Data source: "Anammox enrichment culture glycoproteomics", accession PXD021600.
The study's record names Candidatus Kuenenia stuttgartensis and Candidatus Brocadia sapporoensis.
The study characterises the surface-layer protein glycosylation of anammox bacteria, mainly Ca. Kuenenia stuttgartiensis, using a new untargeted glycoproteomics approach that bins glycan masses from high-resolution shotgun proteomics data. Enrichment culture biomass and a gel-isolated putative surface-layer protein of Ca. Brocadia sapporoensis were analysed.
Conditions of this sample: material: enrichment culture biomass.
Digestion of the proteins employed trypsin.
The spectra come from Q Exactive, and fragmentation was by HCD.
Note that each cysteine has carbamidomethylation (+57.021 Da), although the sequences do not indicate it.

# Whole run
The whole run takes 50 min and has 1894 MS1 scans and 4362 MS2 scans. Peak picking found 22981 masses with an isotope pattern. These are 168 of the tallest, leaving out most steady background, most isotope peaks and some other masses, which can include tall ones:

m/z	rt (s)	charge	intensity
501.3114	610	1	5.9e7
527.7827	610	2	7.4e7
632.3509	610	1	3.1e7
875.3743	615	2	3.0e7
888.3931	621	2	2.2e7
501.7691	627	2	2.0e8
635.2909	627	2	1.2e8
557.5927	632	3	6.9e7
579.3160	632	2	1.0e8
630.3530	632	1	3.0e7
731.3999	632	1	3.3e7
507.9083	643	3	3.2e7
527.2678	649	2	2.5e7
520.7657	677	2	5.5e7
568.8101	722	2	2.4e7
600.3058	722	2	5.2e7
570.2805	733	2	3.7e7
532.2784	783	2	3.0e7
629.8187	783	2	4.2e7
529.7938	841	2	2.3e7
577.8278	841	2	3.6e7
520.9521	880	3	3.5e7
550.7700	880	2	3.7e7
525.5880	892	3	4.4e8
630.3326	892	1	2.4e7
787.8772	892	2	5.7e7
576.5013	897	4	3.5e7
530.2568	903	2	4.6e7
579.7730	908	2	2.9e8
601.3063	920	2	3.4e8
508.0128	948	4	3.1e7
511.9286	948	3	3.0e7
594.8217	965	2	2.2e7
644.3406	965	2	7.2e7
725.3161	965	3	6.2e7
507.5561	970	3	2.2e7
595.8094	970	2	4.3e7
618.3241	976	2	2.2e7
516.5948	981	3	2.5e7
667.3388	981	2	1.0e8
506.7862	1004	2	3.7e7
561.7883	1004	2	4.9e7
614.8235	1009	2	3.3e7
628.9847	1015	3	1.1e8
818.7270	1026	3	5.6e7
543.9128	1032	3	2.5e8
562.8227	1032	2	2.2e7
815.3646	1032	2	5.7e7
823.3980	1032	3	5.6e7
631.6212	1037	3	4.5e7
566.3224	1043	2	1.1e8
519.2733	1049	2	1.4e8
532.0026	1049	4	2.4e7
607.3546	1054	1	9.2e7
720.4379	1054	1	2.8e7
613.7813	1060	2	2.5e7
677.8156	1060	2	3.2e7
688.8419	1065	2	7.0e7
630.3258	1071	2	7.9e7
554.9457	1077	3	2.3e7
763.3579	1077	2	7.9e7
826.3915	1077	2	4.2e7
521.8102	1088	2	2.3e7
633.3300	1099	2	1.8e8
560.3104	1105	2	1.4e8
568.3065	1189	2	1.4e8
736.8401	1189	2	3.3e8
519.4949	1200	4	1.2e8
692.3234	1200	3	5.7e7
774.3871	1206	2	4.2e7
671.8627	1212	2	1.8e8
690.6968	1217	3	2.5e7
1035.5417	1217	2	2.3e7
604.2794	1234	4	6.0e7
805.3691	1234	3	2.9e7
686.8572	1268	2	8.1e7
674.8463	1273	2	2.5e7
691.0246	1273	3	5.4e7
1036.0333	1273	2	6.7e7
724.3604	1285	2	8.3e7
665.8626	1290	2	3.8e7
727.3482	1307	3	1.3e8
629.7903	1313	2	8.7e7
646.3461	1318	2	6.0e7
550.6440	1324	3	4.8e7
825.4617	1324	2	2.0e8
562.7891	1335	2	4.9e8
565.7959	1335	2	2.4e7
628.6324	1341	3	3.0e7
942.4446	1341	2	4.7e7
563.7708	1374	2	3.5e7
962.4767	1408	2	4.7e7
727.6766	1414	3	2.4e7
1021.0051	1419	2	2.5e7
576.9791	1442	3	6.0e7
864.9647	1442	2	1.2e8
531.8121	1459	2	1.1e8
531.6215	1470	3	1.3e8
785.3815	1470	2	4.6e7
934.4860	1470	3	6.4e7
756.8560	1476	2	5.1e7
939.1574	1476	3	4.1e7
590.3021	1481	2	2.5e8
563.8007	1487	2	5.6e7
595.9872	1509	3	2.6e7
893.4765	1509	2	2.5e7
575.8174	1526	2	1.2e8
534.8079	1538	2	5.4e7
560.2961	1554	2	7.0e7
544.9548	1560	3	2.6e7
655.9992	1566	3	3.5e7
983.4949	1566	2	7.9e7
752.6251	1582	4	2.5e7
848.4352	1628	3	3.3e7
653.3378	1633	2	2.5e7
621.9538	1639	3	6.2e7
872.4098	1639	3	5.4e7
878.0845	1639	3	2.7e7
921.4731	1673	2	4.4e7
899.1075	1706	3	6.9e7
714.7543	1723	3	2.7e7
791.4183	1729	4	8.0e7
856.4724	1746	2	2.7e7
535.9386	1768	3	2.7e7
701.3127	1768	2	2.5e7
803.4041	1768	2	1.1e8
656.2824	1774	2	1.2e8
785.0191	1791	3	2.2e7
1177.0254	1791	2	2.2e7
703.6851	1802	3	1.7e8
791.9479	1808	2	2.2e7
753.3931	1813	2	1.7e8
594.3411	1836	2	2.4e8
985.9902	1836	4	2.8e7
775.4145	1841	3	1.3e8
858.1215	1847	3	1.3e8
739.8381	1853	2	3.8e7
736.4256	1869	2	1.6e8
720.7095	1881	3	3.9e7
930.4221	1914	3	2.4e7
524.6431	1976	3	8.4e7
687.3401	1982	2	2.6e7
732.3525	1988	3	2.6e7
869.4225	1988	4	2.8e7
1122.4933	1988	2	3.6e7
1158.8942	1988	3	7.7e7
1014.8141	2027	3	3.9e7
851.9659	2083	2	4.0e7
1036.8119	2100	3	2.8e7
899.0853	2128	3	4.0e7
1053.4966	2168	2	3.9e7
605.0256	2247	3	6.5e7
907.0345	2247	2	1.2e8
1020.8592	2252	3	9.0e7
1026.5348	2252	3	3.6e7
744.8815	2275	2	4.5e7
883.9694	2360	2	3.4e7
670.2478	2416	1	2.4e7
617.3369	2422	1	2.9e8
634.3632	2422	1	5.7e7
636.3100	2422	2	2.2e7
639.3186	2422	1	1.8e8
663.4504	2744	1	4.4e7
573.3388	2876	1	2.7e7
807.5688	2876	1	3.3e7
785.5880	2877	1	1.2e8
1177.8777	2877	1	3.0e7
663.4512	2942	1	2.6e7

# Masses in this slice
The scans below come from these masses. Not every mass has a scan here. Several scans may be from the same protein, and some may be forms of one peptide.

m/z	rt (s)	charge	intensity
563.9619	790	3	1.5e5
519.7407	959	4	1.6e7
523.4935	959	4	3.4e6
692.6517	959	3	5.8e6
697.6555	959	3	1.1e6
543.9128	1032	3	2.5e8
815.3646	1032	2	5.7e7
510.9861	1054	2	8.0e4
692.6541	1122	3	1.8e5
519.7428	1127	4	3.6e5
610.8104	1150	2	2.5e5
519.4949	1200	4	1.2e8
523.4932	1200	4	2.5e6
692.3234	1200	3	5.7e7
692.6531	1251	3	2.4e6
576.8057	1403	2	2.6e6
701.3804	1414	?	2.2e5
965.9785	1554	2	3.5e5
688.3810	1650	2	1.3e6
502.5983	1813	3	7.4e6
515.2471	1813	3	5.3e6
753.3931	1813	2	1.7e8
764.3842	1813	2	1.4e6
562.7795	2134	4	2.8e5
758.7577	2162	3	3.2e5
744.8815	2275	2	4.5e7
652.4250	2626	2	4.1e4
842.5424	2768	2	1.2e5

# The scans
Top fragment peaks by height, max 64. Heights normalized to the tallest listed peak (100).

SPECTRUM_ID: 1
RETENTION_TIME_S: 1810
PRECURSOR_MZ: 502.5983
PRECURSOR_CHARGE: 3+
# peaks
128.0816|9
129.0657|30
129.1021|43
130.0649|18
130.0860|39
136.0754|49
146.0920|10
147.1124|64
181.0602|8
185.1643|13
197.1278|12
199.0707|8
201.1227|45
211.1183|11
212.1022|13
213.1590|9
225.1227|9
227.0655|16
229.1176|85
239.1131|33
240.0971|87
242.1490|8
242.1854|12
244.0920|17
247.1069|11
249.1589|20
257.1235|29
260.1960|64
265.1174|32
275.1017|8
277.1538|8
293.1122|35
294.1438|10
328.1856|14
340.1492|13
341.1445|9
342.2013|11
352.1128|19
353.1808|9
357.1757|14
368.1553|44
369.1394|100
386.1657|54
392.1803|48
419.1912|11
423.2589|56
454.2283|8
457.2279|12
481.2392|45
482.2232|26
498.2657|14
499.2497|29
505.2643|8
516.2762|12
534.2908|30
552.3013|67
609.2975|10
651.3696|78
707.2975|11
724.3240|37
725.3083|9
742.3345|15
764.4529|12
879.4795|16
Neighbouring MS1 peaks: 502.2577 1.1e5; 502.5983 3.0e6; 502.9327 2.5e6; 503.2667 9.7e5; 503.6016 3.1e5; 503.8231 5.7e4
Match: QQELQDLVEYLK (0.99)
Peak assignments: 369.1394: b3-17, 240.0971: b2-17, 229.1176: DL internal, 651.3696: y5, 552.3013: y4, 147.1124: y1, 260.1960: y2, 423.2589: y3, 386.1657: b3, 136.0754: immonium Y, 392.1803: VEY internal, 201.1227: DL-28 internal, 481.2392: b4-18, 368.1553: b3-18, 129.1021: y1-18, 130.0860: y1-17, 724.3240: b6-18, 293.1122: EY internal, 239.1131: b2-18, 265.1174: EY-28 internal, 534.2908: y4-18, 257.1235: b2, 499.2497: b4, 482.2232: b4-17, 249.1589: YL-28 internal, 244.0920: QD internal, 879.4795: y7, 742.3345: b6, 328.1856: DLV internal, 357.1757: LQD internal, 185.1643: LV-28 internal, 457.2279: DLVE internal, 242.1854: y2-18, 764.4529: y6, 342.2013: LVE internal, 609.2975: b5-18, 725.3083: b6-17, 213.1590: LV internal, 242.1490: LQ internal, 505.2643: LVEY internal, 275.1017: EY-18 internal, 277.1538: YL internal

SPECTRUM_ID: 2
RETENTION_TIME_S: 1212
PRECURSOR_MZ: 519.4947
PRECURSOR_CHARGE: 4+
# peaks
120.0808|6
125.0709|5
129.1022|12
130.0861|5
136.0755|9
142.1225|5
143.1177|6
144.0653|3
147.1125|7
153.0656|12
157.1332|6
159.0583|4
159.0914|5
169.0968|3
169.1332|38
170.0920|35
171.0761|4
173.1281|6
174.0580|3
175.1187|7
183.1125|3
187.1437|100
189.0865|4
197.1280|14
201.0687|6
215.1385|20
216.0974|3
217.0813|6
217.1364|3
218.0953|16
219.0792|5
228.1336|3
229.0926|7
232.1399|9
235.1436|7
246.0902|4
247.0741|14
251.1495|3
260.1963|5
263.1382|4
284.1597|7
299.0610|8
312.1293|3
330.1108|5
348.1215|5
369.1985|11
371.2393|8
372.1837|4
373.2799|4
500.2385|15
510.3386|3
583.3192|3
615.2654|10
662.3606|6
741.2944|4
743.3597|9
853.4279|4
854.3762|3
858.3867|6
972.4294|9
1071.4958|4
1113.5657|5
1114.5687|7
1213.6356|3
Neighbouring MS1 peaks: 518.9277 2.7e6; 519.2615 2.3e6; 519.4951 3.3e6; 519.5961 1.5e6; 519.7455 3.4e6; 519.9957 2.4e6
Match: TLMDTINNTVNDKDMHGR (0.99)
Peak assignments: 187.1437: a2, 215.1385: b2, 500.2385: y4, 197.1280: b2-18, 369.1985: y3, 615.2654: y5, 232.1399: y2, 972.4294: y8, 743.3597: y6, 175.1187: y1, 858.3867: y7, 330.1108: MDT-18 internal, 348.1215: MDT internal, 1071.4958: y9, 372.1837: y6^2+

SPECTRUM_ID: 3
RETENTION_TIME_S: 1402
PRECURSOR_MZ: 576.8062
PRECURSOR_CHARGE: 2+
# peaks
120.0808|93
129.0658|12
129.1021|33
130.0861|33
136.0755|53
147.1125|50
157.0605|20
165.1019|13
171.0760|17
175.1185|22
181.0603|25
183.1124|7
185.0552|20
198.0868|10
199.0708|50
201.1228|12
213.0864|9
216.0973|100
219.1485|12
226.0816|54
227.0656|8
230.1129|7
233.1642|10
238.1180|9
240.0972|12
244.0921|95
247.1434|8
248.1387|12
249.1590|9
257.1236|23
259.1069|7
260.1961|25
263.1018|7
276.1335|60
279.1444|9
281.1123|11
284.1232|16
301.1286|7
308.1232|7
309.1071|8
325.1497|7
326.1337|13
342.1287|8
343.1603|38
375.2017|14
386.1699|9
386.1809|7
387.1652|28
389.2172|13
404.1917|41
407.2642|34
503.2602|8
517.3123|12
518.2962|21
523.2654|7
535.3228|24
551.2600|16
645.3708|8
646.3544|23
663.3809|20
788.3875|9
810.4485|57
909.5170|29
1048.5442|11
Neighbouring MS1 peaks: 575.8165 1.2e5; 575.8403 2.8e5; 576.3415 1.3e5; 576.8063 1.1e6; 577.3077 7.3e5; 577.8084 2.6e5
Match: NEVFQQFLK (0.99)
Peak assignments: 216.0973: a2, 244.0921: b2, 120.0808: immonium F, 276.1335: FQ internal, 810.4485: y6, 226.0816: b2-18, 147.1125: y1, 404.1917: FQQ internal, 343.1603: b3, 407.2642: y3, 130.0861: y1-17, 129.1021: y1-18, 909.5170: y7, 260.1961: y2, 535.3228: y4, 257.1236: QQ internal, 646.3544: y5-17, 518.2962: y4-17, 663.3809: y5, 551.2600: FQQF internal, 375.2017: VFQ internal, 326.1337: b3-17, 389.2172: QFL internal, 248.1387: FQ-28 internal, 219.1485: VF-28 internal, 517.3123: y4-18, 247.1434: VF internal, 503.2602: VFQQ internal, 227.0656: b2-17, 325.1497: b3-18

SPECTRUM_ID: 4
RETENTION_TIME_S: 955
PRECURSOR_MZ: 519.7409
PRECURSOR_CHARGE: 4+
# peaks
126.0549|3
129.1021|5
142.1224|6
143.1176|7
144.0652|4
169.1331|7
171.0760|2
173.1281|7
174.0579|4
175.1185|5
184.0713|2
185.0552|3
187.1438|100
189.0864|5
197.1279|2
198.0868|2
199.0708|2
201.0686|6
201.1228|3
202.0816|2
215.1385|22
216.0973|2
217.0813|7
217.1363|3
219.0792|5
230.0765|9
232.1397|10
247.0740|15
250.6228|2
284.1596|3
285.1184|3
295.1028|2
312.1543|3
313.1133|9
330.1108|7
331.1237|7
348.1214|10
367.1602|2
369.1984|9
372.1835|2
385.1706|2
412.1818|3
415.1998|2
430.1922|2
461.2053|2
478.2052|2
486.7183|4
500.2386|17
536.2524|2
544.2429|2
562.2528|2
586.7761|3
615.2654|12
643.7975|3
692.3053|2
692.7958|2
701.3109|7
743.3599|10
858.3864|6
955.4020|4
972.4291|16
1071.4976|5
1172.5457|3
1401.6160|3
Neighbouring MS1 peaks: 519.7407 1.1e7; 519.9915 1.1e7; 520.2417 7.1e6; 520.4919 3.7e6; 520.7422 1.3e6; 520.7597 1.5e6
Against scan 2, this peptide measures about 0.98 Da heavier. Shared peaks include scan 2's y3, y4, y5, y6, y6^2+, y7, y8 and y9.
Match: TLMDTIN(deam)NTVNDKDMHGR (0.95) / TLMDTINN(deam)TVNDKDMHGR (0.05)
The peaks do not settle the modification site.
Peak assignments for the leading candidate: 187.1438: a2, 215.1385: b2, 500.2386: y4, 972.4291: y8, 247.0740: MD internal, 615.2654: y5, 743.3599: y6, 232.1397: y2, 348.1214: MDT internal, 230.0765: N(deam)N internal, 369.1984: y3, 313.1133: N(deam)NT-18 internal, 330.1108: MDT-18 internal, 217.0813: DT internal, 331.1237: N(deam)NT internal, 701.3109: y12^2+, 173.1281: TV-28 internal, 858.3864: y7, 219.0792: MD-28 internal, 1071.4976: y9, 175.1185: y1, 189.0864: DT-28 internal, 955.4020: y8-17, 486.7183: y8^2+, 586.7761: y10^2+, 643.7975: y11^2+, 1172.5457: y10, 201.1228: TV internal, 1401.6160: y12, 536.2524: y9^2+, 199.0708: DT-18 internal, 197.1279: b2-18, 562.2528: b5, 692.7958: y12-17^2+, 692.3053: y12-18^2+, 372.1835: y6^2+, 216.0973: NT internal, 202.0816: N(deam)N-28 internal, 250.6228: y4^2+, 461.2053: b4, 544.2429: b5-18, 198.0868: NT-18 internal, 430.1922: N(deam)NTV internal, 478.2052: y8-17^2+

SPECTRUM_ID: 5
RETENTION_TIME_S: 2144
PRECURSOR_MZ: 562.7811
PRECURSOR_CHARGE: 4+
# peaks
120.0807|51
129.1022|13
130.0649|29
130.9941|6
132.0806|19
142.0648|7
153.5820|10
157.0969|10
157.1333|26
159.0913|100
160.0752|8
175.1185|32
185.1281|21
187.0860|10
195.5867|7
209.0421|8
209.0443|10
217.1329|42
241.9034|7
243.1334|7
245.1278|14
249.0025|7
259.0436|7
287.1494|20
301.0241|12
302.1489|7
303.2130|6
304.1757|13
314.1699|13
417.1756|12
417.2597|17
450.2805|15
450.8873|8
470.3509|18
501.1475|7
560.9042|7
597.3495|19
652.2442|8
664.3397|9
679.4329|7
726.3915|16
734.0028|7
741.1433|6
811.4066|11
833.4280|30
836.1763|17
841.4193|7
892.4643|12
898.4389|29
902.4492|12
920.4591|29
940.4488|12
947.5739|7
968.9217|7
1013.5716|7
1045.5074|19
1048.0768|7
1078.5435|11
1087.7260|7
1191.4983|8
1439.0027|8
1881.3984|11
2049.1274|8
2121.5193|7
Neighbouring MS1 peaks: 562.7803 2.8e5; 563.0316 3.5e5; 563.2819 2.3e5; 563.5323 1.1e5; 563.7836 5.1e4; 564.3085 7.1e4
Match: FRLPFGDSWPFGDEFFKR (0.99)
Peak assignments: 159.0913: immonium W, 120.0807: immonium F, 217.1329: y3-17^2+, 175.1185: y1, 833.4280: b7, 898.4389: y7, 920.4591: b8, 287.1494: b2-17, 1045.5074: y8, 597.3495: y4, 417.2597: b3, 726.3915: y5, 450.2805: y3, 245.1278: PF internal, 304.1757: b2, 892.4643: a8, 417.1756: PFGD internal, 902.4492: b8-18, 841.4193: y6, 302.1489: PFG internal, 303.2130: y2

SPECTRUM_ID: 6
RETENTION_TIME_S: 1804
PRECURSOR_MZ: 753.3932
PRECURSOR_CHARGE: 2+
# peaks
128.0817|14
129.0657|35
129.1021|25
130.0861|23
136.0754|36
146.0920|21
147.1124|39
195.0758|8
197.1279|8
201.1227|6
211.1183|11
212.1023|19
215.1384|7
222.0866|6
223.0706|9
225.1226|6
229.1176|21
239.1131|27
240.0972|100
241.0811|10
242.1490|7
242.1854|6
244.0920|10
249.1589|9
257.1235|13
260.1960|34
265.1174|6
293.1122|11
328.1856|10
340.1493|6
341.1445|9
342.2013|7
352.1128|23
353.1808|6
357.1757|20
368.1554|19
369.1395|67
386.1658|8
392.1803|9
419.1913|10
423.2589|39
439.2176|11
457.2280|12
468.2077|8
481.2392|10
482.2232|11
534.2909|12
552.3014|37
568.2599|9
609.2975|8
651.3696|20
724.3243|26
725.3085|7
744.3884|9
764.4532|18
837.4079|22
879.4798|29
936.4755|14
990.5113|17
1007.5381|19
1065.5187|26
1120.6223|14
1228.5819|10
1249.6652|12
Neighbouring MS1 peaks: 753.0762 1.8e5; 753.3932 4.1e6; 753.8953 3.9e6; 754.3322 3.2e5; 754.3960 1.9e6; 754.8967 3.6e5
The same neutral mass as scan 1, in a different charge state and at about the same time. Shared peaks include scan 1's b3, y1, y2, y3, y4, y5, y6 and y7.
Match: QQELQDLVEYLK (0.99)
Peak assignments: 240.0972: b2-17, 369.1395: b3-17, 147.1124: y1, 423.2589: y3, 552.3014: y4, 136.0754: immonium Y, 260.1960: y2, 879.4798: y7, 239.1131: b2-18, 1065.5187: b9-18, 724.3243: b6-18, 129.1021: y1-18, 130.0861: y1-17, 837.4079: b7-18, 229.1176: DL internal, 651.3696: y5, 357.1757: LQD internal, 1007.5381: y8, 368.1554: b3-18, 764.4532: y6, 990.5113: y8-17, 936.4755: b8-18, 1120.6223: y9, 257.1235: b2, 1249.6652: y10, 534.2909: y4-18, 457.2280: DLVE internal, 482.2232: b4-17, 293.1122: EY internal, 328.1856: DLV internal, 1228.5819: b10-18, 481.2392: b4-18, 244.0920: QD internal, 392.1803: VEY internal, 744.3884: precursor-18^2+, 609.2975: b5-18, 386.1658: b3, 242.1490: LQ internal, 725.3085: b6-17, 342.2013: LVE internal, 265.1174: EY-28 internal, 242.1854: y2-18, 201.1227: DL-28 internal

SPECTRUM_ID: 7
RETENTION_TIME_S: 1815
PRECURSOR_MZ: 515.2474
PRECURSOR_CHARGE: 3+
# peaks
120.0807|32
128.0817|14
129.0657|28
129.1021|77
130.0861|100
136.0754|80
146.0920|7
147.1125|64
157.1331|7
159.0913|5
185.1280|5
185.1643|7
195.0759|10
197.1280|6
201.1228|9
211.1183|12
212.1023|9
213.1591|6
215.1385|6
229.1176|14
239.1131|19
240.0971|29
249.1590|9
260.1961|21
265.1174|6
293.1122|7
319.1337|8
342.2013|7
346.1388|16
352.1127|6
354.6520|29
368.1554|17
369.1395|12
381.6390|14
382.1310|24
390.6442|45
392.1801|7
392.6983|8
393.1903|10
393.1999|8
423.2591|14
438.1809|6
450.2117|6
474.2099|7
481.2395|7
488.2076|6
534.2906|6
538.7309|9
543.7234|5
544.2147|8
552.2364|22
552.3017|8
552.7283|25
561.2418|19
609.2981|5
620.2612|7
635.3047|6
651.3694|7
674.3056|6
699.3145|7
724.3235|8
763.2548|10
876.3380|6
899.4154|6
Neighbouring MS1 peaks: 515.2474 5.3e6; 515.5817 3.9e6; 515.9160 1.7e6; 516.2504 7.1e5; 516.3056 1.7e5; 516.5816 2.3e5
Match: QQELQDLVEYLK with a calcium ion in place of two protons (+37.947 Da) (unlocalised) (0.40)
Peak assignments: 130.0861: y1-17, 136.0754: immonium Y, 129.1021: y1-18, 147.1125: y1, 240.0971: b2-17, 260.1961: y2, 239.1131: b2-18, 423.2591: y3, 763.2548: b6-17, 552.3017: y4, 651.3694: y5, 342.2013: LVE internal, 392.1801: VEY internal, 876.3380: b7-17, 534.2906: y4-18, 635.3047: y10-18^2+

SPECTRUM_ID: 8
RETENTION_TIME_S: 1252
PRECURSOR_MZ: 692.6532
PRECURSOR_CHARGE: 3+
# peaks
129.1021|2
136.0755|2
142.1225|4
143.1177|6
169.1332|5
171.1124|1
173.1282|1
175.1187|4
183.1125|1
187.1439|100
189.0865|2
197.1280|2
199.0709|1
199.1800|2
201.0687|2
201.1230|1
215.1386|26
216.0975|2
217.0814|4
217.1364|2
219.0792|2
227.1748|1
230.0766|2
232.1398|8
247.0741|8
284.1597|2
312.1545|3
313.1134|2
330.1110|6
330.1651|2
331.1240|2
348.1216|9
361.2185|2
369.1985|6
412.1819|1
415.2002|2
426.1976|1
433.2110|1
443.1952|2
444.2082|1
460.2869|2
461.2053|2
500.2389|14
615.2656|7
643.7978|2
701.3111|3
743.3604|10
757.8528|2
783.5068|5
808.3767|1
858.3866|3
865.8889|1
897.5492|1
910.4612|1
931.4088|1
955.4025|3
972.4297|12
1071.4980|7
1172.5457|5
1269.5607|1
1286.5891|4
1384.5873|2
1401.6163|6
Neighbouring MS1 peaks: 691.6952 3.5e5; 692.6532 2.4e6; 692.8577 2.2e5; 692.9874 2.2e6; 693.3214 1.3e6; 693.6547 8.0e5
Same neutral mass as scan 4, in a different charge state, but 5 min later. The peaks in common include that scan's y6, y7, y8, y9, y10, y11^2+, y12 and y12^2+.
Match: TLMDTIN(deam)NTVNDKDMHGR (0.98)
Peak assignments: 187.1439: a2, 215.1386: b2, 500.2389: y4, 972.4297: y8, 743.3604: y6, 348.1216: MDT internal, 247.0741: MD internal, 232.1398: y2, 615.2656: y5, 1071.4980: y9, 330.1110: MDT-18 internal, 369.1985: y3, 1401.6163: y12, 1172.5457: y10, 175.1187: y1, 1286.5891: y11, 217.0814: DT internal, 858.3866: y7, 955.4025: y8-17, 701.3111: y12^2+, 312.1545: DTI-18 internal, 219.0792: MD-28 internal, 313.1134: N(deam)NT-18 internal, 230.0766: N(deam)N internal, 1384.5873: y12-17, 757.8528: y13^2+, 189.0865: DT-28 internal, 331.1240: N(deam)NT internal, 330.1651: DTI internal, 216.0975: NT internal, 443.1952: b4-18, 197.1280: b2-18, 643.7978: y11^2+, 461.2053: b4, 931.4088: y16^2+, 1269.5607: y11-17, 808.3767: y14^2+, 201.1230: TV internal, 199.0709: DT-18 internal, 433.2110: a4, 173.1282: TV-28 internal, 444.2082: TIN(deam)N internal, 183.1125: TV-18 internal, 865.8889: y15^2+

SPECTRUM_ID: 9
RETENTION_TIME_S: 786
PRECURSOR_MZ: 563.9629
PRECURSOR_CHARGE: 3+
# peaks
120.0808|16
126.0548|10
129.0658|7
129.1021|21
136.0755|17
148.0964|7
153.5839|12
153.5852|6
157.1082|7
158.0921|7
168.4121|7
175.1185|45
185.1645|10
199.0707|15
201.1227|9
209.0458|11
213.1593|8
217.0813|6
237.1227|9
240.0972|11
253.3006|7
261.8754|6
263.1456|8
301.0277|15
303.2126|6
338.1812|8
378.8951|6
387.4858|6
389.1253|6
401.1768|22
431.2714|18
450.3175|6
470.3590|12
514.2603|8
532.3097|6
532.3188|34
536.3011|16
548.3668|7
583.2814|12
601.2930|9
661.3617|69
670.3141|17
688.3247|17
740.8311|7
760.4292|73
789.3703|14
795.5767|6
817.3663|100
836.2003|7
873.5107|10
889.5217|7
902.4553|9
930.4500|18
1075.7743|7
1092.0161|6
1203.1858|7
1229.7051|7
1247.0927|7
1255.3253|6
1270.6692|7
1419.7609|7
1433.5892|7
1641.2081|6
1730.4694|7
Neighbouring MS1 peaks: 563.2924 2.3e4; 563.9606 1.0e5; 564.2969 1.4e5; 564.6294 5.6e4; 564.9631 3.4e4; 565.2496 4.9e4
Match: REDISSEIVETQKR (0.99)
Peak assignments: 817.3663: b7, 760.4292: y6, 661.3617: y5, 175.1185: y1, 532.3188: y4, 401.1768: b3, 930.4500: b8, 431.2714: y3, 670.3141: b6-18, 688.3247: b6, 199.0707: SE-18 internal, 789.3703: a7, 583.2814: b5-18, 185.1645: IV-28 internal, 873.5107: y7, 902.4553: a8, 201.1227: IS internal, 601.2930: b5, 514.2603: b4, 213.1593: IV internal, 157.1082: y1-18, 158.0921: y1-17, 217.0813: SE internal, 303.2126: y2

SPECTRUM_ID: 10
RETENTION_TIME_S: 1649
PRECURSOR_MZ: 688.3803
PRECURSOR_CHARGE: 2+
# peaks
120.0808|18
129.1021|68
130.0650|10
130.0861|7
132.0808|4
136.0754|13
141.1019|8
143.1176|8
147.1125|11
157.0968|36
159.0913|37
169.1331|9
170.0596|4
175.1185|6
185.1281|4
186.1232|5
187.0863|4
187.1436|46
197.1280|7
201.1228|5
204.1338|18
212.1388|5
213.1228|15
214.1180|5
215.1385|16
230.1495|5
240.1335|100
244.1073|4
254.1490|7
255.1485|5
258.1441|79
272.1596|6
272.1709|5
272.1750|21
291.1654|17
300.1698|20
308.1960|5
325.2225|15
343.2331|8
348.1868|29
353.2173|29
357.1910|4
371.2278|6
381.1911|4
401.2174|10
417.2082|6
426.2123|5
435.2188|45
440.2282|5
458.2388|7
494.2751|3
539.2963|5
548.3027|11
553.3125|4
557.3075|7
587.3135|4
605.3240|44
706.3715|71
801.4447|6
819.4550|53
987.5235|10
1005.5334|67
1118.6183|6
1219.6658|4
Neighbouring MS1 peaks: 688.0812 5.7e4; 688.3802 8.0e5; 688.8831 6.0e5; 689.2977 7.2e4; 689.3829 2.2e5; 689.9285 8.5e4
Match: GVTIWLTGLSGSGK (0.99)
Peak assignments: 240.1335: b3-18, 258.1441: b3, 706.3715: y8, 129.1021: a2, 1005.5334: y10, 819.4550: y9, 187.1436: TI-28 internal, 435.2188: y5, 605.3240: y7, 159.0913: immonium W, 157.0968: b2, 353.2173: b4-18, 348.1868: y4, 272.1750: IW-28 internal, 300.1698: IW internal, 204.1338: y2, 291.1654: y3, 215.1385: TI internal, 147.1125: y1, 548.3027: y6, 401.2174: TIW internal, 987.5235: y10-18, 343.2331: a4, 130.0861: y1-17, 254.1490: LTG-18 internal, 557.3075: b5, 197.1280: TI-18 internal, 458.2388: WLTG internal, 272.1596: LTG internal, 801.4447: y9-18, 1118.6183: y11, 417.2082: y5-18, 371.2278: b4, 201.1228: VT internal, 539.2963: b5-18, 186.1232: y2-18, 230.1495: a3, 587.3135: y7-18, 1219.6658: y12

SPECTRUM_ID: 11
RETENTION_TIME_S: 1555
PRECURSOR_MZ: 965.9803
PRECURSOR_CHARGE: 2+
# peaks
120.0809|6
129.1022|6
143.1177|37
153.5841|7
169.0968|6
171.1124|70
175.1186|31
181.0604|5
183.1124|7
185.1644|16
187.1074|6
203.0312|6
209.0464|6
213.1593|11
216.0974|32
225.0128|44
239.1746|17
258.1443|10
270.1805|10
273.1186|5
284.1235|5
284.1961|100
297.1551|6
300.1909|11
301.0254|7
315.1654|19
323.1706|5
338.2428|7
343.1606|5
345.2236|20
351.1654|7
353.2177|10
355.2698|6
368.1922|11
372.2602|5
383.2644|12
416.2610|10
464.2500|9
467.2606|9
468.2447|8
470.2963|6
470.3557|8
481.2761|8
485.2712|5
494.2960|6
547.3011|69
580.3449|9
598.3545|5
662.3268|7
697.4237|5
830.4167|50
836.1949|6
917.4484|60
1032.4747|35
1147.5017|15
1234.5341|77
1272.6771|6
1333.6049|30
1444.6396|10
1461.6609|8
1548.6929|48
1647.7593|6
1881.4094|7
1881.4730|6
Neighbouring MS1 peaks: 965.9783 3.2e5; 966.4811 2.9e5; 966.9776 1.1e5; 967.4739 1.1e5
Match: GILVSQVSDDSPADMAGLR (0.99)
Peak assignments: 284.1961: b3, 1234.5341: y12, 171.1124: b2, 547.3011: y5, 917.4484: y9, 830.4167: y8, 1548.6929: y15, 143.1177: a2, 1032.4747: y10, 216.0974: SQ internal, 175.1186: y1, 1333.6049: y13, 345.2236: y3, 315.1654: VSQ internal, 185.1644: LV-28 internal, 1147.5017: y11, 383.2644: b4, 213.1593: LV internal, 300.1909: LVS internal, 416.2610: y4, 1444.6396: y14-17, 580.3449: b6-18, 1461.6609: y14, 662.3268: y6, 297.1551: VSQ-18 internal, 169.0968: PA internal, 470.2963: b5, 355.2698: a4, 1647.7593: y16, 187.1074: VS internal, 598.3545: b6, 284.1235: PAD internal, 697.4237: b7

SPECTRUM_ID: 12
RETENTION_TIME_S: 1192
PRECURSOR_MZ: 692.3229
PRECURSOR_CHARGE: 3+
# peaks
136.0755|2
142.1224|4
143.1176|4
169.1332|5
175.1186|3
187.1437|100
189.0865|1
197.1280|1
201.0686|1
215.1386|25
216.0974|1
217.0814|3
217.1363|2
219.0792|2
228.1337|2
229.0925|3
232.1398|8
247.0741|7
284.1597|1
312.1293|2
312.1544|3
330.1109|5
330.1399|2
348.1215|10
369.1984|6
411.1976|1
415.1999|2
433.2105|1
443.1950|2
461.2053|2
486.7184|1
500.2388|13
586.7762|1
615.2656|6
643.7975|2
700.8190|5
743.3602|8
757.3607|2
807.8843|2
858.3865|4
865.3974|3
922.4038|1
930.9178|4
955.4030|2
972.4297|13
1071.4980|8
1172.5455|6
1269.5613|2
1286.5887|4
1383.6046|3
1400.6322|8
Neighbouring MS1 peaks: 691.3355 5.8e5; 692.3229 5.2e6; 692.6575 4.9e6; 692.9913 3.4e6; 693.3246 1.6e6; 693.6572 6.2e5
Same neutral mass as scan 2, at another charge and at about the same time. Shared peaks include that scan's y2, y3, y4, y5, y6, y7, y8 and y9.
Match: TLMDTINNTVNDKDMHGR (0.99)
Peak assignments: 187.1437: a2, 215.1386: b2, 972.4297: y8, 500.2388: y4, 348.1215: MDT internal, 743.3602: y6, 1071.4980: y9, 1400.6322: y12, 232.1398: y2, 247.0741: MD internal, 615.2656: y5, 1172.5455: y10, 369.1984: y3, 330.1109: MDT-18 internal, 700.8190: y12^2+, 1286.5887: y11, 858.3865: y7, 930.9178: y16^2+, 1383.6046: y12-17, 865.3974: y15^2+, 217.0814: DT internal, 229.0925: NN internal, 175.1186: y1, 312.1293: NNT-18 internal, 955.4030: y8-17, 807.8843: y14^2+, 757.3607: y13^2+, 643.7975: y11^2+, 330.1399: NNT internal, 443.1950: b4-18, 461.2053: b4, 228.1337: IN internal, 219.0792: MD-28 internal, 1269.5613: y11-17, 433.2105: a4, 197.1280: b2-18, 216.0974: NT internal, 486.7184: y8^2+, 189.0865: DT-28 internal, 586.7762: y10^2+

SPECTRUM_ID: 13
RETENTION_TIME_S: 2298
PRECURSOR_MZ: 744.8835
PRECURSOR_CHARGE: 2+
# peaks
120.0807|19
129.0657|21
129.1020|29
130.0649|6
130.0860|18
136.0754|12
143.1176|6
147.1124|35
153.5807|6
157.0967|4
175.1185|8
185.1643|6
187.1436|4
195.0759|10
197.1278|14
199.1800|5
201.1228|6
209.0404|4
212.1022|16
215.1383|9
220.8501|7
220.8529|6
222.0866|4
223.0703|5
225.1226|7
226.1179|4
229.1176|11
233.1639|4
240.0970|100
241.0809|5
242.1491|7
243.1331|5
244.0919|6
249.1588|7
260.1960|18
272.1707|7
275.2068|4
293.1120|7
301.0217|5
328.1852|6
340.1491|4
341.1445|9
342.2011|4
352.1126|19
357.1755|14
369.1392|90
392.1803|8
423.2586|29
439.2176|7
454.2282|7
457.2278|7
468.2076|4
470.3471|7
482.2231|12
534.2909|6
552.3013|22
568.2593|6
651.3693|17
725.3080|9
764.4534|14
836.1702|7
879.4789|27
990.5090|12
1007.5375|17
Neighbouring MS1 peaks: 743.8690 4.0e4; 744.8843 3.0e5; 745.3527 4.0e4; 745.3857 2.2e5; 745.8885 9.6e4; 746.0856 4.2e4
Relative to scan 6, the neutral mass is about 17.02 Da lighter. Recurring here: scan 6's y1, y2, y3, y4, y5, y6, y7 and y8. Shifted by that mass: scan 6's b2 to 240.0970, b3 to 369.1392.
Match: (pyro)-QQELQDLVEYLK (0.99)
Peak assignments: 240.0970: b2, 369.1392: b3, 147.1124: y1, 129.1020: y1-18, 423.2586: y3, 879.4789: y7, 552.3013: y4, 352.1126: b3-17, 130.0860: y1-17, 260.1960: y2, 651.3693: y5, 1007.5375: y8, 212.1022: a2, 357.1755: LQD internal, 764.4534: y6, 482.2231: b4, 136.0754: immonium Y, 990.5090: y8-17, 229.1176: DL internal, 725.3080: b6, 215.1383: EL-28 internal, 341.1445: a3, 392.1803: VEY internal, 225.1226: EL-18 internal, 454.2282: a4, 293.1120: EY internal, 457.2278: DLVE internal, 242.1491: LQ internal, 534.2909: y4-18, 328.1852: DLV internal, 244.0919: QD internal, 201.1228: DL-28 internal, 223.0703: b2-17, 243.1331: EL internal, 342.2011: LVE internal, 222.0866: b2-18

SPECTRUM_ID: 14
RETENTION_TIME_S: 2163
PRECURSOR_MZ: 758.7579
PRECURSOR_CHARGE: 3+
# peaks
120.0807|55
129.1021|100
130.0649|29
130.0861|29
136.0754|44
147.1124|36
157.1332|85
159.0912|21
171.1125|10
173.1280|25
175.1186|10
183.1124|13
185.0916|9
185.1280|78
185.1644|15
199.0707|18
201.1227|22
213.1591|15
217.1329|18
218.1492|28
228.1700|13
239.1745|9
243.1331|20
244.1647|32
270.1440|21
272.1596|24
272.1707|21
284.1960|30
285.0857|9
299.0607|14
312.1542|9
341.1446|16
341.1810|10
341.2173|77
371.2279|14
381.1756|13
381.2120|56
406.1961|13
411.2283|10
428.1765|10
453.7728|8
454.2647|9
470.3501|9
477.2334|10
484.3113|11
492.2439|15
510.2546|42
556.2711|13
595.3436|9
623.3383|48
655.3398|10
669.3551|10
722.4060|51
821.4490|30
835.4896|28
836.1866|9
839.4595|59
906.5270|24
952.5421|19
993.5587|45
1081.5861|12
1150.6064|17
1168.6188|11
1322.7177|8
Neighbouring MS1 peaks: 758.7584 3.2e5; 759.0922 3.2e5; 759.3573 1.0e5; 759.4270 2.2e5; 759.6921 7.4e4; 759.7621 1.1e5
Match: ALVKPENSIESLSALVLEYAK (0.99)
Peak assignments: 129.1021: y1-18, 157.1332: a2, 185.1280: b2, 839.4595: b8, 381.2120: y3, 722.4060: y6, 623.3383: y5, 993.5587: y9, 136.0754: immonium Y, 510.2546: y4, 147.1124: y1, 821.4490: b8-18, 284.1960: b3, 130.0861: y1-17, 835.4896: y7, 218.1492: y2, 906.5270: y8, 272.1596: LSA internal, 201.1227: y2-17, 243.1331: IE internal, 952.5421: b9, 1150.6064: b11-18, 341.1446: PEN internal, 492.2439: y4-18, 213.1591: LV internal, 185.1644: LV-28 internal, 371.2279: SALV internal, 406.1961: LEY internal, 228.1700: VK internal, 1081.5861: b10, 1168.6188: b11, 428.1765: PENS internal, 477.2334: LEYA internal, 411.2283: b8-18^2+, 454.2647: VKPE internal, 1322.7177: y12

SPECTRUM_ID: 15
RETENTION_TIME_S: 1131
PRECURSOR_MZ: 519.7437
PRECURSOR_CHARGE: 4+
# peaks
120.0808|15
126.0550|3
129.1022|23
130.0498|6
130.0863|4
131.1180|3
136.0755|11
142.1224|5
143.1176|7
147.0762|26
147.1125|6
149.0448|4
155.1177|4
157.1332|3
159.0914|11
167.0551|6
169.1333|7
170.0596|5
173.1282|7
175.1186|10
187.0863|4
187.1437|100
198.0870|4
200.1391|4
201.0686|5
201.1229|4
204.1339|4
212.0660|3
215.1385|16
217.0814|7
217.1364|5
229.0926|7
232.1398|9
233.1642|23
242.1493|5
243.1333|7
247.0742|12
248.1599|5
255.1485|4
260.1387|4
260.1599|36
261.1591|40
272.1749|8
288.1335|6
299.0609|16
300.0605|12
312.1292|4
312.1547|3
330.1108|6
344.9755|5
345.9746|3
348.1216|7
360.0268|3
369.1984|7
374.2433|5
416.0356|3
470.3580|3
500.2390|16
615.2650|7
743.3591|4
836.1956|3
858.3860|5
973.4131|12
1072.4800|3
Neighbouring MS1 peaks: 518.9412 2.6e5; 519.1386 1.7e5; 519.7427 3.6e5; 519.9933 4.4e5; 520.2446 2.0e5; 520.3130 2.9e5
Same neutral mass as scan 8, in a different charge state, but 2 min earlier. A modification may sit on another residue here, which would move the fragments between the two sites. Recurring here: that scan's b2, y1, y2, y3, y4, y5, y6 and y7.
Match: TLMDTINNTVN(deam)DKDMHGR (0.95)
Peak assignments: 187.1437: a2, 215.1385: b2, 500.2390: y4, 973.4131: y8, 175.1186: y1, 232.1398: y2, 348.1216: MDT internal, 615.2650: y5, 369.1984: y3, 330.1108: MDT-18 internal, 858.3860: y7, 743.3591: y6, 1072.4800: y9

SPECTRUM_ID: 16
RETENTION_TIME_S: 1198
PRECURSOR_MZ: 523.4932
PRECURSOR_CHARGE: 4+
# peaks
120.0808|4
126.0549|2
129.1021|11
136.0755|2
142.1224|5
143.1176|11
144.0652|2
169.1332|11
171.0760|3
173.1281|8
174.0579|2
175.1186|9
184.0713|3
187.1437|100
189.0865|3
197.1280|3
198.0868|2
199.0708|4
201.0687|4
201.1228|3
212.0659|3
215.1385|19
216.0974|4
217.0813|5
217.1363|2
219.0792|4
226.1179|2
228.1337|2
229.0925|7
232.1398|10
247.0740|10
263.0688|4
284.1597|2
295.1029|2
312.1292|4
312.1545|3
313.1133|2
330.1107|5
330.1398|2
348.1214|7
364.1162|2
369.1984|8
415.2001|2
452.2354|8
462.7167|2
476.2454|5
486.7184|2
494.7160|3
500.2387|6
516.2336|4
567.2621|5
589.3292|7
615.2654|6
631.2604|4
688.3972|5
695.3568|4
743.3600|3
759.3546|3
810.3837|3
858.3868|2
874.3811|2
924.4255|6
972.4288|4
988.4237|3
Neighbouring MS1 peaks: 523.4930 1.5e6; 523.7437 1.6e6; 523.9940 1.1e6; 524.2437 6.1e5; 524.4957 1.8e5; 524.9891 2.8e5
Relative to scan 2, this peptide measures about 15.99 Da heavier. Shared peaks include that scan's y1, y2, y3, y4, y5, y6, y7 and y8.
Match: TLM(ox)DTINNTVNDKDMHGR (0.65) / TLMDTINNTVNDKDM(ox)HGR (0.35)
The peaks do not settle the modification site.
Peak assignments for the leading candidate: 187.1437: a2, 215.1385: b2, 232.1398: y2, 247.0740: DM internal, 175.1186: y1, 369.1984: y3, 173.1281: TV-28 internal, 229.0925: NN internal, 500.2387: y4, 615.2654: y5, 217.0813: DT internal, 263.0688: M(ox)D internal, 199.0708: DT-18 internal, 312.1292: NNT-18 internal, 216.0974: NT internal, 972.4288: y8, 219.0792: DM-28 internal, 189.0865: DT-28 internal, 743.3600: y6, 197.1280: b2-18, 201.1228: TV internal, 228.1337: IN internal, 198.0868: NT-18 internal, 364.1162: M(ox)DT internal, 330.1398: NNT internal, 858.3868: y7, 486.7184: y8^2+

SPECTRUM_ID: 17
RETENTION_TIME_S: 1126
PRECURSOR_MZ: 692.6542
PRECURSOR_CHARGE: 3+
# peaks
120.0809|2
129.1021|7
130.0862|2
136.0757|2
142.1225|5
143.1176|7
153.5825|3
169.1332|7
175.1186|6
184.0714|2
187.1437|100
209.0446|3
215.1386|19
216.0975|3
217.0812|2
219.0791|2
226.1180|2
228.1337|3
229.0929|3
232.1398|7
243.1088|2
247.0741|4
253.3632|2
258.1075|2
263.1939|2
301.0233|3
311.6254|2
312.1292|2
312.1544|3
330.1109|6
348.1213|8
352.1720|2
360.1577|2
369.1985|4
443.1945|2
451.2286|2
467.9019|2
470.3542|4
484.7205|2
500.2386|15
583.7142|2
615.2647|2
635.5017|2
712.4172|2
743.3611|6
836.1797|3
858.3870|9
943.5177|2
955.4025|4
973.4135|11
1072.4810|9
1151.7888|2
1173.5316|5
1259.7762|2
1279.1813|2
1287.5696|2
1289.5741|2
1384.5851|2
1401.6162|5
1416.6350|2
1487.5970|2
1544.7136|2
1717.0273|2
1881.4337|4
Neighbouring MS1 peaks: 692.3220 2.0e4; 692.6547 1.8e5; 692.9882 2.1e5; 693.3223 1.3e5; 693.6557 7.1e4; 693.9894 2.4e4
The same precursor as scan 8, but 2 min earlier. A modification may sit on another residue here, which would move the fragments between the two sites. The peaks in common include scan 8's y1, y2, y3, y4, y5, y6, y7 and y12.
Match: TLMDTINNTVN(deam)DKDMHGR (0.99)
Peak assignments: 187.1437: a2, 215.1386: b2, 500.2386: y4, 973.4135: y8, 1072.4810: y9, 858.3870: y7, 348.1213: MDT internal, 232.1398: y2, 330.1109: MDT-18 internal, 743.3611: y6, 175.1186: y1, 1401.6162: y12, 1173.5316: y10, 247.0741: MD internal, 369.1985: y3, 955.4025: y8-18, 229.0929: NN internal, 216.0975: NT internal, 228.1337: IN internal, 360.1577: LMD internal, 615.2647: y5, 219.0791: MD-28 internal, 1384.5851: y12-17, 352.1720: y3-17, 1287.5696: y11, 443.1945: b4-18, 217.0812: DT internal

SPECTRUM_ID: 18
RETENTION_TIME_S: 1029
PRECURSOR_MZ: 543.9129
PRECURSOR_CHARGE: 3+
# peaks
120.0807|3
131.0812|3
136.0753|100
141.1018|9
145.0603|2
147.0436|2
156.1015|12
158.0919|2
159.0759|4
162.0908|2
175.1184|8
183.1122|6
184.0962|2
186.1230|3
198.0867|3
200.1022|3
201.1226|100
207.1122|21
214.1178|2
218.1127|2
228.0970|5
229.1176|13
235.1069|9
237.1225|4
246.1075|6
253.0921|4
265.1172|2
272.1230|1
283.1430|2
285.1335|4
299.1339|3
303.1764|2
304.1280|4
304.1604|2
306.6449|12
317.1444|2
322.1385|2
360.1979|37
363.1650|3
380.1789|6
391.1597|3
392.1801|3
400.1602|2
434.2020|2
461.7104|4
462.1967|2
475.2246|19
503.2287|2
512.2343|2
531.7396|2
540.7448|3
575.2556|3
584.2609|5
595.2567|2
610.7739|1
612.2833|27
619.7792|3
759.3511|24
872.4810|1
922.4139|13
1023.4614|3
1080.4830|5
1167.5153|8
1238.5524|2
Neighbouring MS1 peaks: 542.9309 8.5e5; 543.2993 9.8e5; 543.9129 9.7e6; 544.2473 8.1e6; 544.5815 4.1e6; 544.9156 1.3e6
Match: DIYASGTYFHDGGAR (0.99)
Peak assignments: 201.1226: a2, 136.0753: immonium Y, 360.1979: y4, 612.2833: y6, 759.3511: y7, 207.1122: YA-28 internal, 475.2246: y5, 229.1176: b2, 922.4139: y8, 306.6449: y6^2+, 235.1069: YA internal, 175.1184: y1, 1167.5153: y11, 246.1075: SGT internal, 380.1789: y7^2+, 584.2609: y11^2+, 228.0970: SGT-18 internal, 1080.4830: y10, 461.7104: y8^2+, 237.1225: TY-28 internal, 304.1280: YAS-18 internal, 159.0759: AS internal, 285.1335: FH internal, 253.0921: HD internal, 1023.4614: y9, 120.0807: immonium F, 540.7448: y10^2+, 619.7792: y12^2+, 131.0812: AS-28 internal, 575.2556: y11-18^2+, 392.1801: b3, 158.0919: y1-17, 531.7396: y10-18^2+, 322.1385: YAS internal, 265.1172: TY internal, 317.1444: ASGT internal, 595.2567: y6-17, 512.2343: y9^2+, 400.1602: FHD internal, 1238.5524: y12, 503.2287: y9-18^2+, 303.1764: y3, 145.0603: SG internal, 610.7739: y12-18^2+

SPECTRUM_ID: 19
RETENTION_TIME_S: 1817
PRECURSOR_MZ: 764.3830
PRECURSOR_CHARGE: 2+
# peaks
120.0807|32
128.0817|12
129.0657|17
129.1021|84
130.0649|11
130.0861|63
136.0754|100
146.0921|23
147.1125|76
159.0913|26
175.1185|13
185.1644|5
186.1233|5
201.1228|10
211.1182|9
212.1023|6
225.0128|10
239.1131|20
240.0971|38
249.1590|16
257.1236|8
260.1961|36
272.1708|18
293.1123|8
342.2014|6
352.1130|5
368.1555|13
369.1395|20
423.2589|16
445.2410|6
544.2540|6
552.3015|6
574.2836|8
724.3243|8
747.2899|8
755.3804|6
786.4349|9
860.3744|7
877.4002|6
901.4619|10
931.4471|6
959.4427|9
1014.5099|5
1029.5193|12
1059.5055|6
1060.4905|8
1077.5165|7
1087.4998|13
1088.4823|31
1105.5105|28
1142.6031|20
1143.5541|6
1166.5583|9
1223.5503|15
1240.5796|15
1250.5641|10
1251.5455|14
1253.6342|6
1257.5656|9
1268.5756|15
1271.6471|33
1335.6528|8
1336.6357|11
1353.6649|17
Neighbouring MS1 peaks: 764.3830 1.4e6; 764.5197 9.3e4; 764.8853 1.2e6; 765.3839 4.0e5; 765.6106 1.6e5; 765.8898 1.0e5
Relative to scan 1, the neutral mass is about 21.98 Da heavier. The peaks in common include scan 1's b2, y1, y2 and y3. Moved by the same mass: that scan's y4 to 574.2836, y6 to 786.4349, y7 to 901.4619.
Match: QQELQDLVEYLK with a sodium ion in place of a proton (+21.982 Da) (unlocalised) (0.90)
Peak assignments: 136.0754: immonium Y, 129.1021: y1-18, 147.1125: y1, 130.0861: y1-17, 240.0971: b2-17, 260.1961: y2, 1271.6471: y10, 1088.4823: b9-17, 1105.5105: b9, 1142.6031: y9, 239.1131: b2-18, 369.1395: b3-17, 423.2589: y3, 1240.5796: a10, 1268.5756: b10, 1251.5455: b10-17, 1087.4998: b9-18, 368.1555: b3-18, 1029.5193: y8, 901.4619: y7, 1250.5641: b10-18, 786.4349: y6, 257.1236: b2, 724.3243: b6-18, 574.2836: y4, 1077.5165: a9, 1253.6342: y10-18, 755.3804: precursor-18^2+

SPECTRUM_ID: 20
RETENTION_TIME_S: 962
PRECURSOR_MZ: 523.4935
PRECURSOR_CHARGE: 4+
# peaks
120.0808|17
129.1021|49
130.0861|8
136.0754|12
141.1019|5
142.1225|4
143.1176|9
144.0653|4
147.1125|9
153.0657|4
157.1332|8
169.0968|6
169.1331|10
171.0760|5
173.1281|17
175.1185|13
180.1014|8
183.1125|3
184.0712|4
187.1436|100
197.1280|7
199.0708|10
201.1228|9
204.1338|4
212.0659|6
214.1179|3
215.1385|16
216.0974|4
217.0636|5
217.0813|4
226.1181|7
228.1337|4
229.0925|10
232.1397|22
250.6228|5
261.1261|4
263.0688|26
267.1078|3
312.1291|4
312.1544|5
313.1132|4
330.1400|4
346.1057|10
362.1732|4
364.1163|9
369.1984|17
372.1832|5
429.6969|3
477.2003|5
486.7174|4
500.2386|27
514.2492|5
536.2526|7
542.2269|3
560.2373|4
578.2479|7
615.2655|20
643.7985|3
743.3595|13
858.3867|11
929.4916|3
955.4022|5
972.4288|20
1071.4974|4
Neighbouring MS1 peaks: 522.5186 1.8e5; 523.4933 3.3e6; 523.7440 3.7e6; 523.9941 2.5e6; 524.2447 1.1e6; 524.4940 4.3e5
Compared with scan 2, the neutral mass is about 16.00 Da heavier. Shared peaks include that scan's y3, y4, y5, y6, y6^2+, y7, y8 and y9.
Match: TLM(ox)DTINNTVNDKDMHGR (0.99)
Peak assignments: 187.1436: a2, 500.2386: y4, 263.0688: M(ox)D internal, 232.1397: y2, 972.4288: y8, 615.2655: y5, 173.1281: TV-28 internal, 369.1984: y3, 215.1385: b2, 743.3595: y6, 175.1185: y1, 858.3867: y7, 199.0708: DT-18 internal, 346.1057: M(ox)DT-18 internal, 229.0925: NN internal, 201.1228: TV internal, 364.1163: M(ox)DT internal, 578.2479: b5, 197.1280: b2-18, 536.2526: y9^2+, 372.1832: y6^2+, 955.4022: y8-17, 477.2003: b4, 250.6228: y4^2+, 514.2492: b5-64, 1071.4974: y9, 486.7174: y8^2+, 216.0974: NT internal, 228.1337: IN internal, 362.1732: b3, 560.2373: b5-18, 217.0813: DT internal, 261.1261: LM(ox) internal, 330.1400: NNT internal, 312.1291: NNT-18 internal, 429.6969: y7^2+, 214.1179: VN internal, 643.7985: y11^2+, 183.1125: TV-18 internal

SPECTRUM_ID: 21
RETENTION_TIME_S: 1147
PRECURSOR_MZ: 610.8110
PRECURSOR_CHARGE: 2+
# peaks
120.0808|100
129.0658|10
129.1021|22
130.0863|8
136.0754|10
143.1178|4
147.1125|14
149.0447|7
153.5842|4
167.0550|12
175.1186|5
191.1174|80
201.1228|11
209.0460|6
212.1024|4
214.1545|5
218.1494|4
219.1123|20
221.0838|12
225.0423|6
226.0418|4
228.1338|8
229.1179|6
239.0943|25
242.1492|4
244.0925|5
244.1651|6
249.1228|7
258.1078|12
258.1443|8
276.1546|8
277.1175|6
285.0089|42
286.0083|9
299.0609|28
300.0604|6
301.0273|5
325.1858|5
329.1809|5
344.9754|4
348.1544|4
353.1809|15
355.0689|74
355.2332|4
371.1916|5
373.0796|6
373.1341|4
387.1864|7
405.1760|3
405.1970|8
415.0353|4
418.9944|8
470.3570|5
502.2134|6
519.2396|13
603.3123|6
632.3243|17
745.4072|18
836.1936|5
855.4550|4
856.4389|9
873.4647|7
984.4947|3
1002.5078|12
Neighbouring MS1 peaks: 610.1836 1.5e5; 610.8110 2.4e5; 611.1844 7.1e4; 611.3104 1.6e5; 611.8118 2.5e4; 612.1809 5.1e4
Match: AFEQLLNEEK (0.99)
Peak assignments: 120.0808: immonium F, 191.1174: a2, 129.1021: y1-18, 219.1123: b2, 745.4072: y6, 632.3243: y5, 353.1809: EQL-18 internal, 147.1125: y1, 519.2396: y4, 1002.5078: y8, 258.1078: EQ internal, 856.4389: y7-17, 130.0863: y1-17, 258.1443: y2-18, 228.1338: LN internal, 276.1546: y2, 405.1970: y3, 387.1864: y3-18, 249.1228: FE-28 internal, 873.4647: y7, 502.2134: y4-17, 277.1175: FE internal, 214.1545: QL-28 internal, 244.0925: NE internal, 371.1916: EQL internal, 242.1492: QL internal, 348.1544: b3, 855.4550: y7-18, 373.1341: NEE internal, 355.2332: QLL internal, 405.1760: FEQ internal, 984.4947: y8-18

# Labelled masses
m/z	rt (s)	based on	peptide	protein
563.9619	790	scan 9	REDISSEIVETQKR	tsf
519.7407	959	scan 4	TLMDTIN(deam)NTVNDKDMHGR (site uncertain)	kuste2860
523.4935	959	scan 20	TLM(ox)DTINNTVNDKDMHGR	kuste2860
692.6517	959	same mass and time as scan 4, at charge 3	TLMDTIN(deam)NTVNDKDMHGR (site uncertain)	kuste2860
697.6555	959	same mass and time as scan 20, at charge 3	TLM(ox)DTINNTVNDKDMHGR	kuste2860
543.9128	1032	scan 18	DIYASGTYFHDGGAR	kuste2860
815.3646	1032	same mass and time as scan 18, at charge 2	DIYASGTYFHDGGAR	kuste2860
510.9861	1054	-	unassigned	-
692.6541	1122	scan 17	TLMDTINNTVN(deam)DKDMHGR	kuste2860
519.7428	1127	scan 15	TLMDTINNTVN(deam)DKDMHGR	kuste2860
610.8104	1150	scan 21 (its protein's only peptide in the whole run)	AFEQLLNEEK	Rubrerythrin diiron-binding domain-containing protein (Q1PVP7) (rests on one peptide)
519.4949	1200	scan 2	TLMDTINNTVNDKDMHGR	kuste2860
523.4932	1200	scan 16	TLM(ox)DTINNTVNDKDMHGR (site uncertain)	kuste2860
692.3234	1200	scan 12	TLMDTINNTVNDKDMHGR	kuste2860
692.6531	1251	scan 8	TLMDTIN(deam)NTVNDKDMHGR	kuste2860
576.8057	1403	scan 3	NEVFQQFLK	tsf
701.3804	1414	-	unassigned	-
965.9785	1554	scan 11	GILVSQVSDDSPADMAGLR	htrA
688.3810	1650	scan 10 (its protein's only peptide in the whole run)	GVTIWLTGLSGSGK	cysC (rests on one peptide)
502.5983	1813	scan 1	QQELQDLVEYLK	kuste2860
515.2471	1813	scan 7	QQELQDLVEYLK + a calcium ion in place of two protons (+37.947 Da) (site open) (only a guess)	kuste2860, if the peptide is right
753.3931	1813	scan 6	QQELQDLVEYLK	kuste2860
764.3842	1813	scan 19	QQELQDLVEYLK and a sodium ion in place of a proton (+21.982 Da), position not fixed by the fragments	kuste2860
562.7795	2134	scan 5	FRLPFGDSWPFGDEFFKR	htrA
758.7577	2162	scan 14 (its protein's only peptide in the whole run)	ALVKPENSIESLSALVLEYAK	Putative diguanylate cyclase (A0A6G7GU86) (rests on one peptide)
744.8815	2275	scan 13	(pyro)-QQELQDLVEYLK	kuste2860
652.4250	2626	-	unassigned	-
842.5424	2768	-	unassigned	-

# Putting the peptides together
- Scans 1, 2, 4, 6, 8, 12, 13, 15, 16, 17, 18, 19 and 20: 3 peptides of Hydrazine synthase subunit gamma (kuste2860, Q1Q0T3, Kuenenia stuttgartiensis). These scans cover residues 302-334 and 340-351 of its 353 residues. Scan 7 may belong here too.
- Scans 3 and 9: 2 peptides of Elongation factor Ts (tsf, Q1Q2J4, Kuenenia stuttgartiensis). These scans cover residues 86-94 and 110-123 of its 195 residues.
- Scans 5 and 11: 2 peptides of Similar to serine proteinase HtrA/DegQ/DegS family (htrA, Q1Q415, Kuenenia stuttgartiensis). These scans cover residues 71-88 and 320-338 of its 496 residues.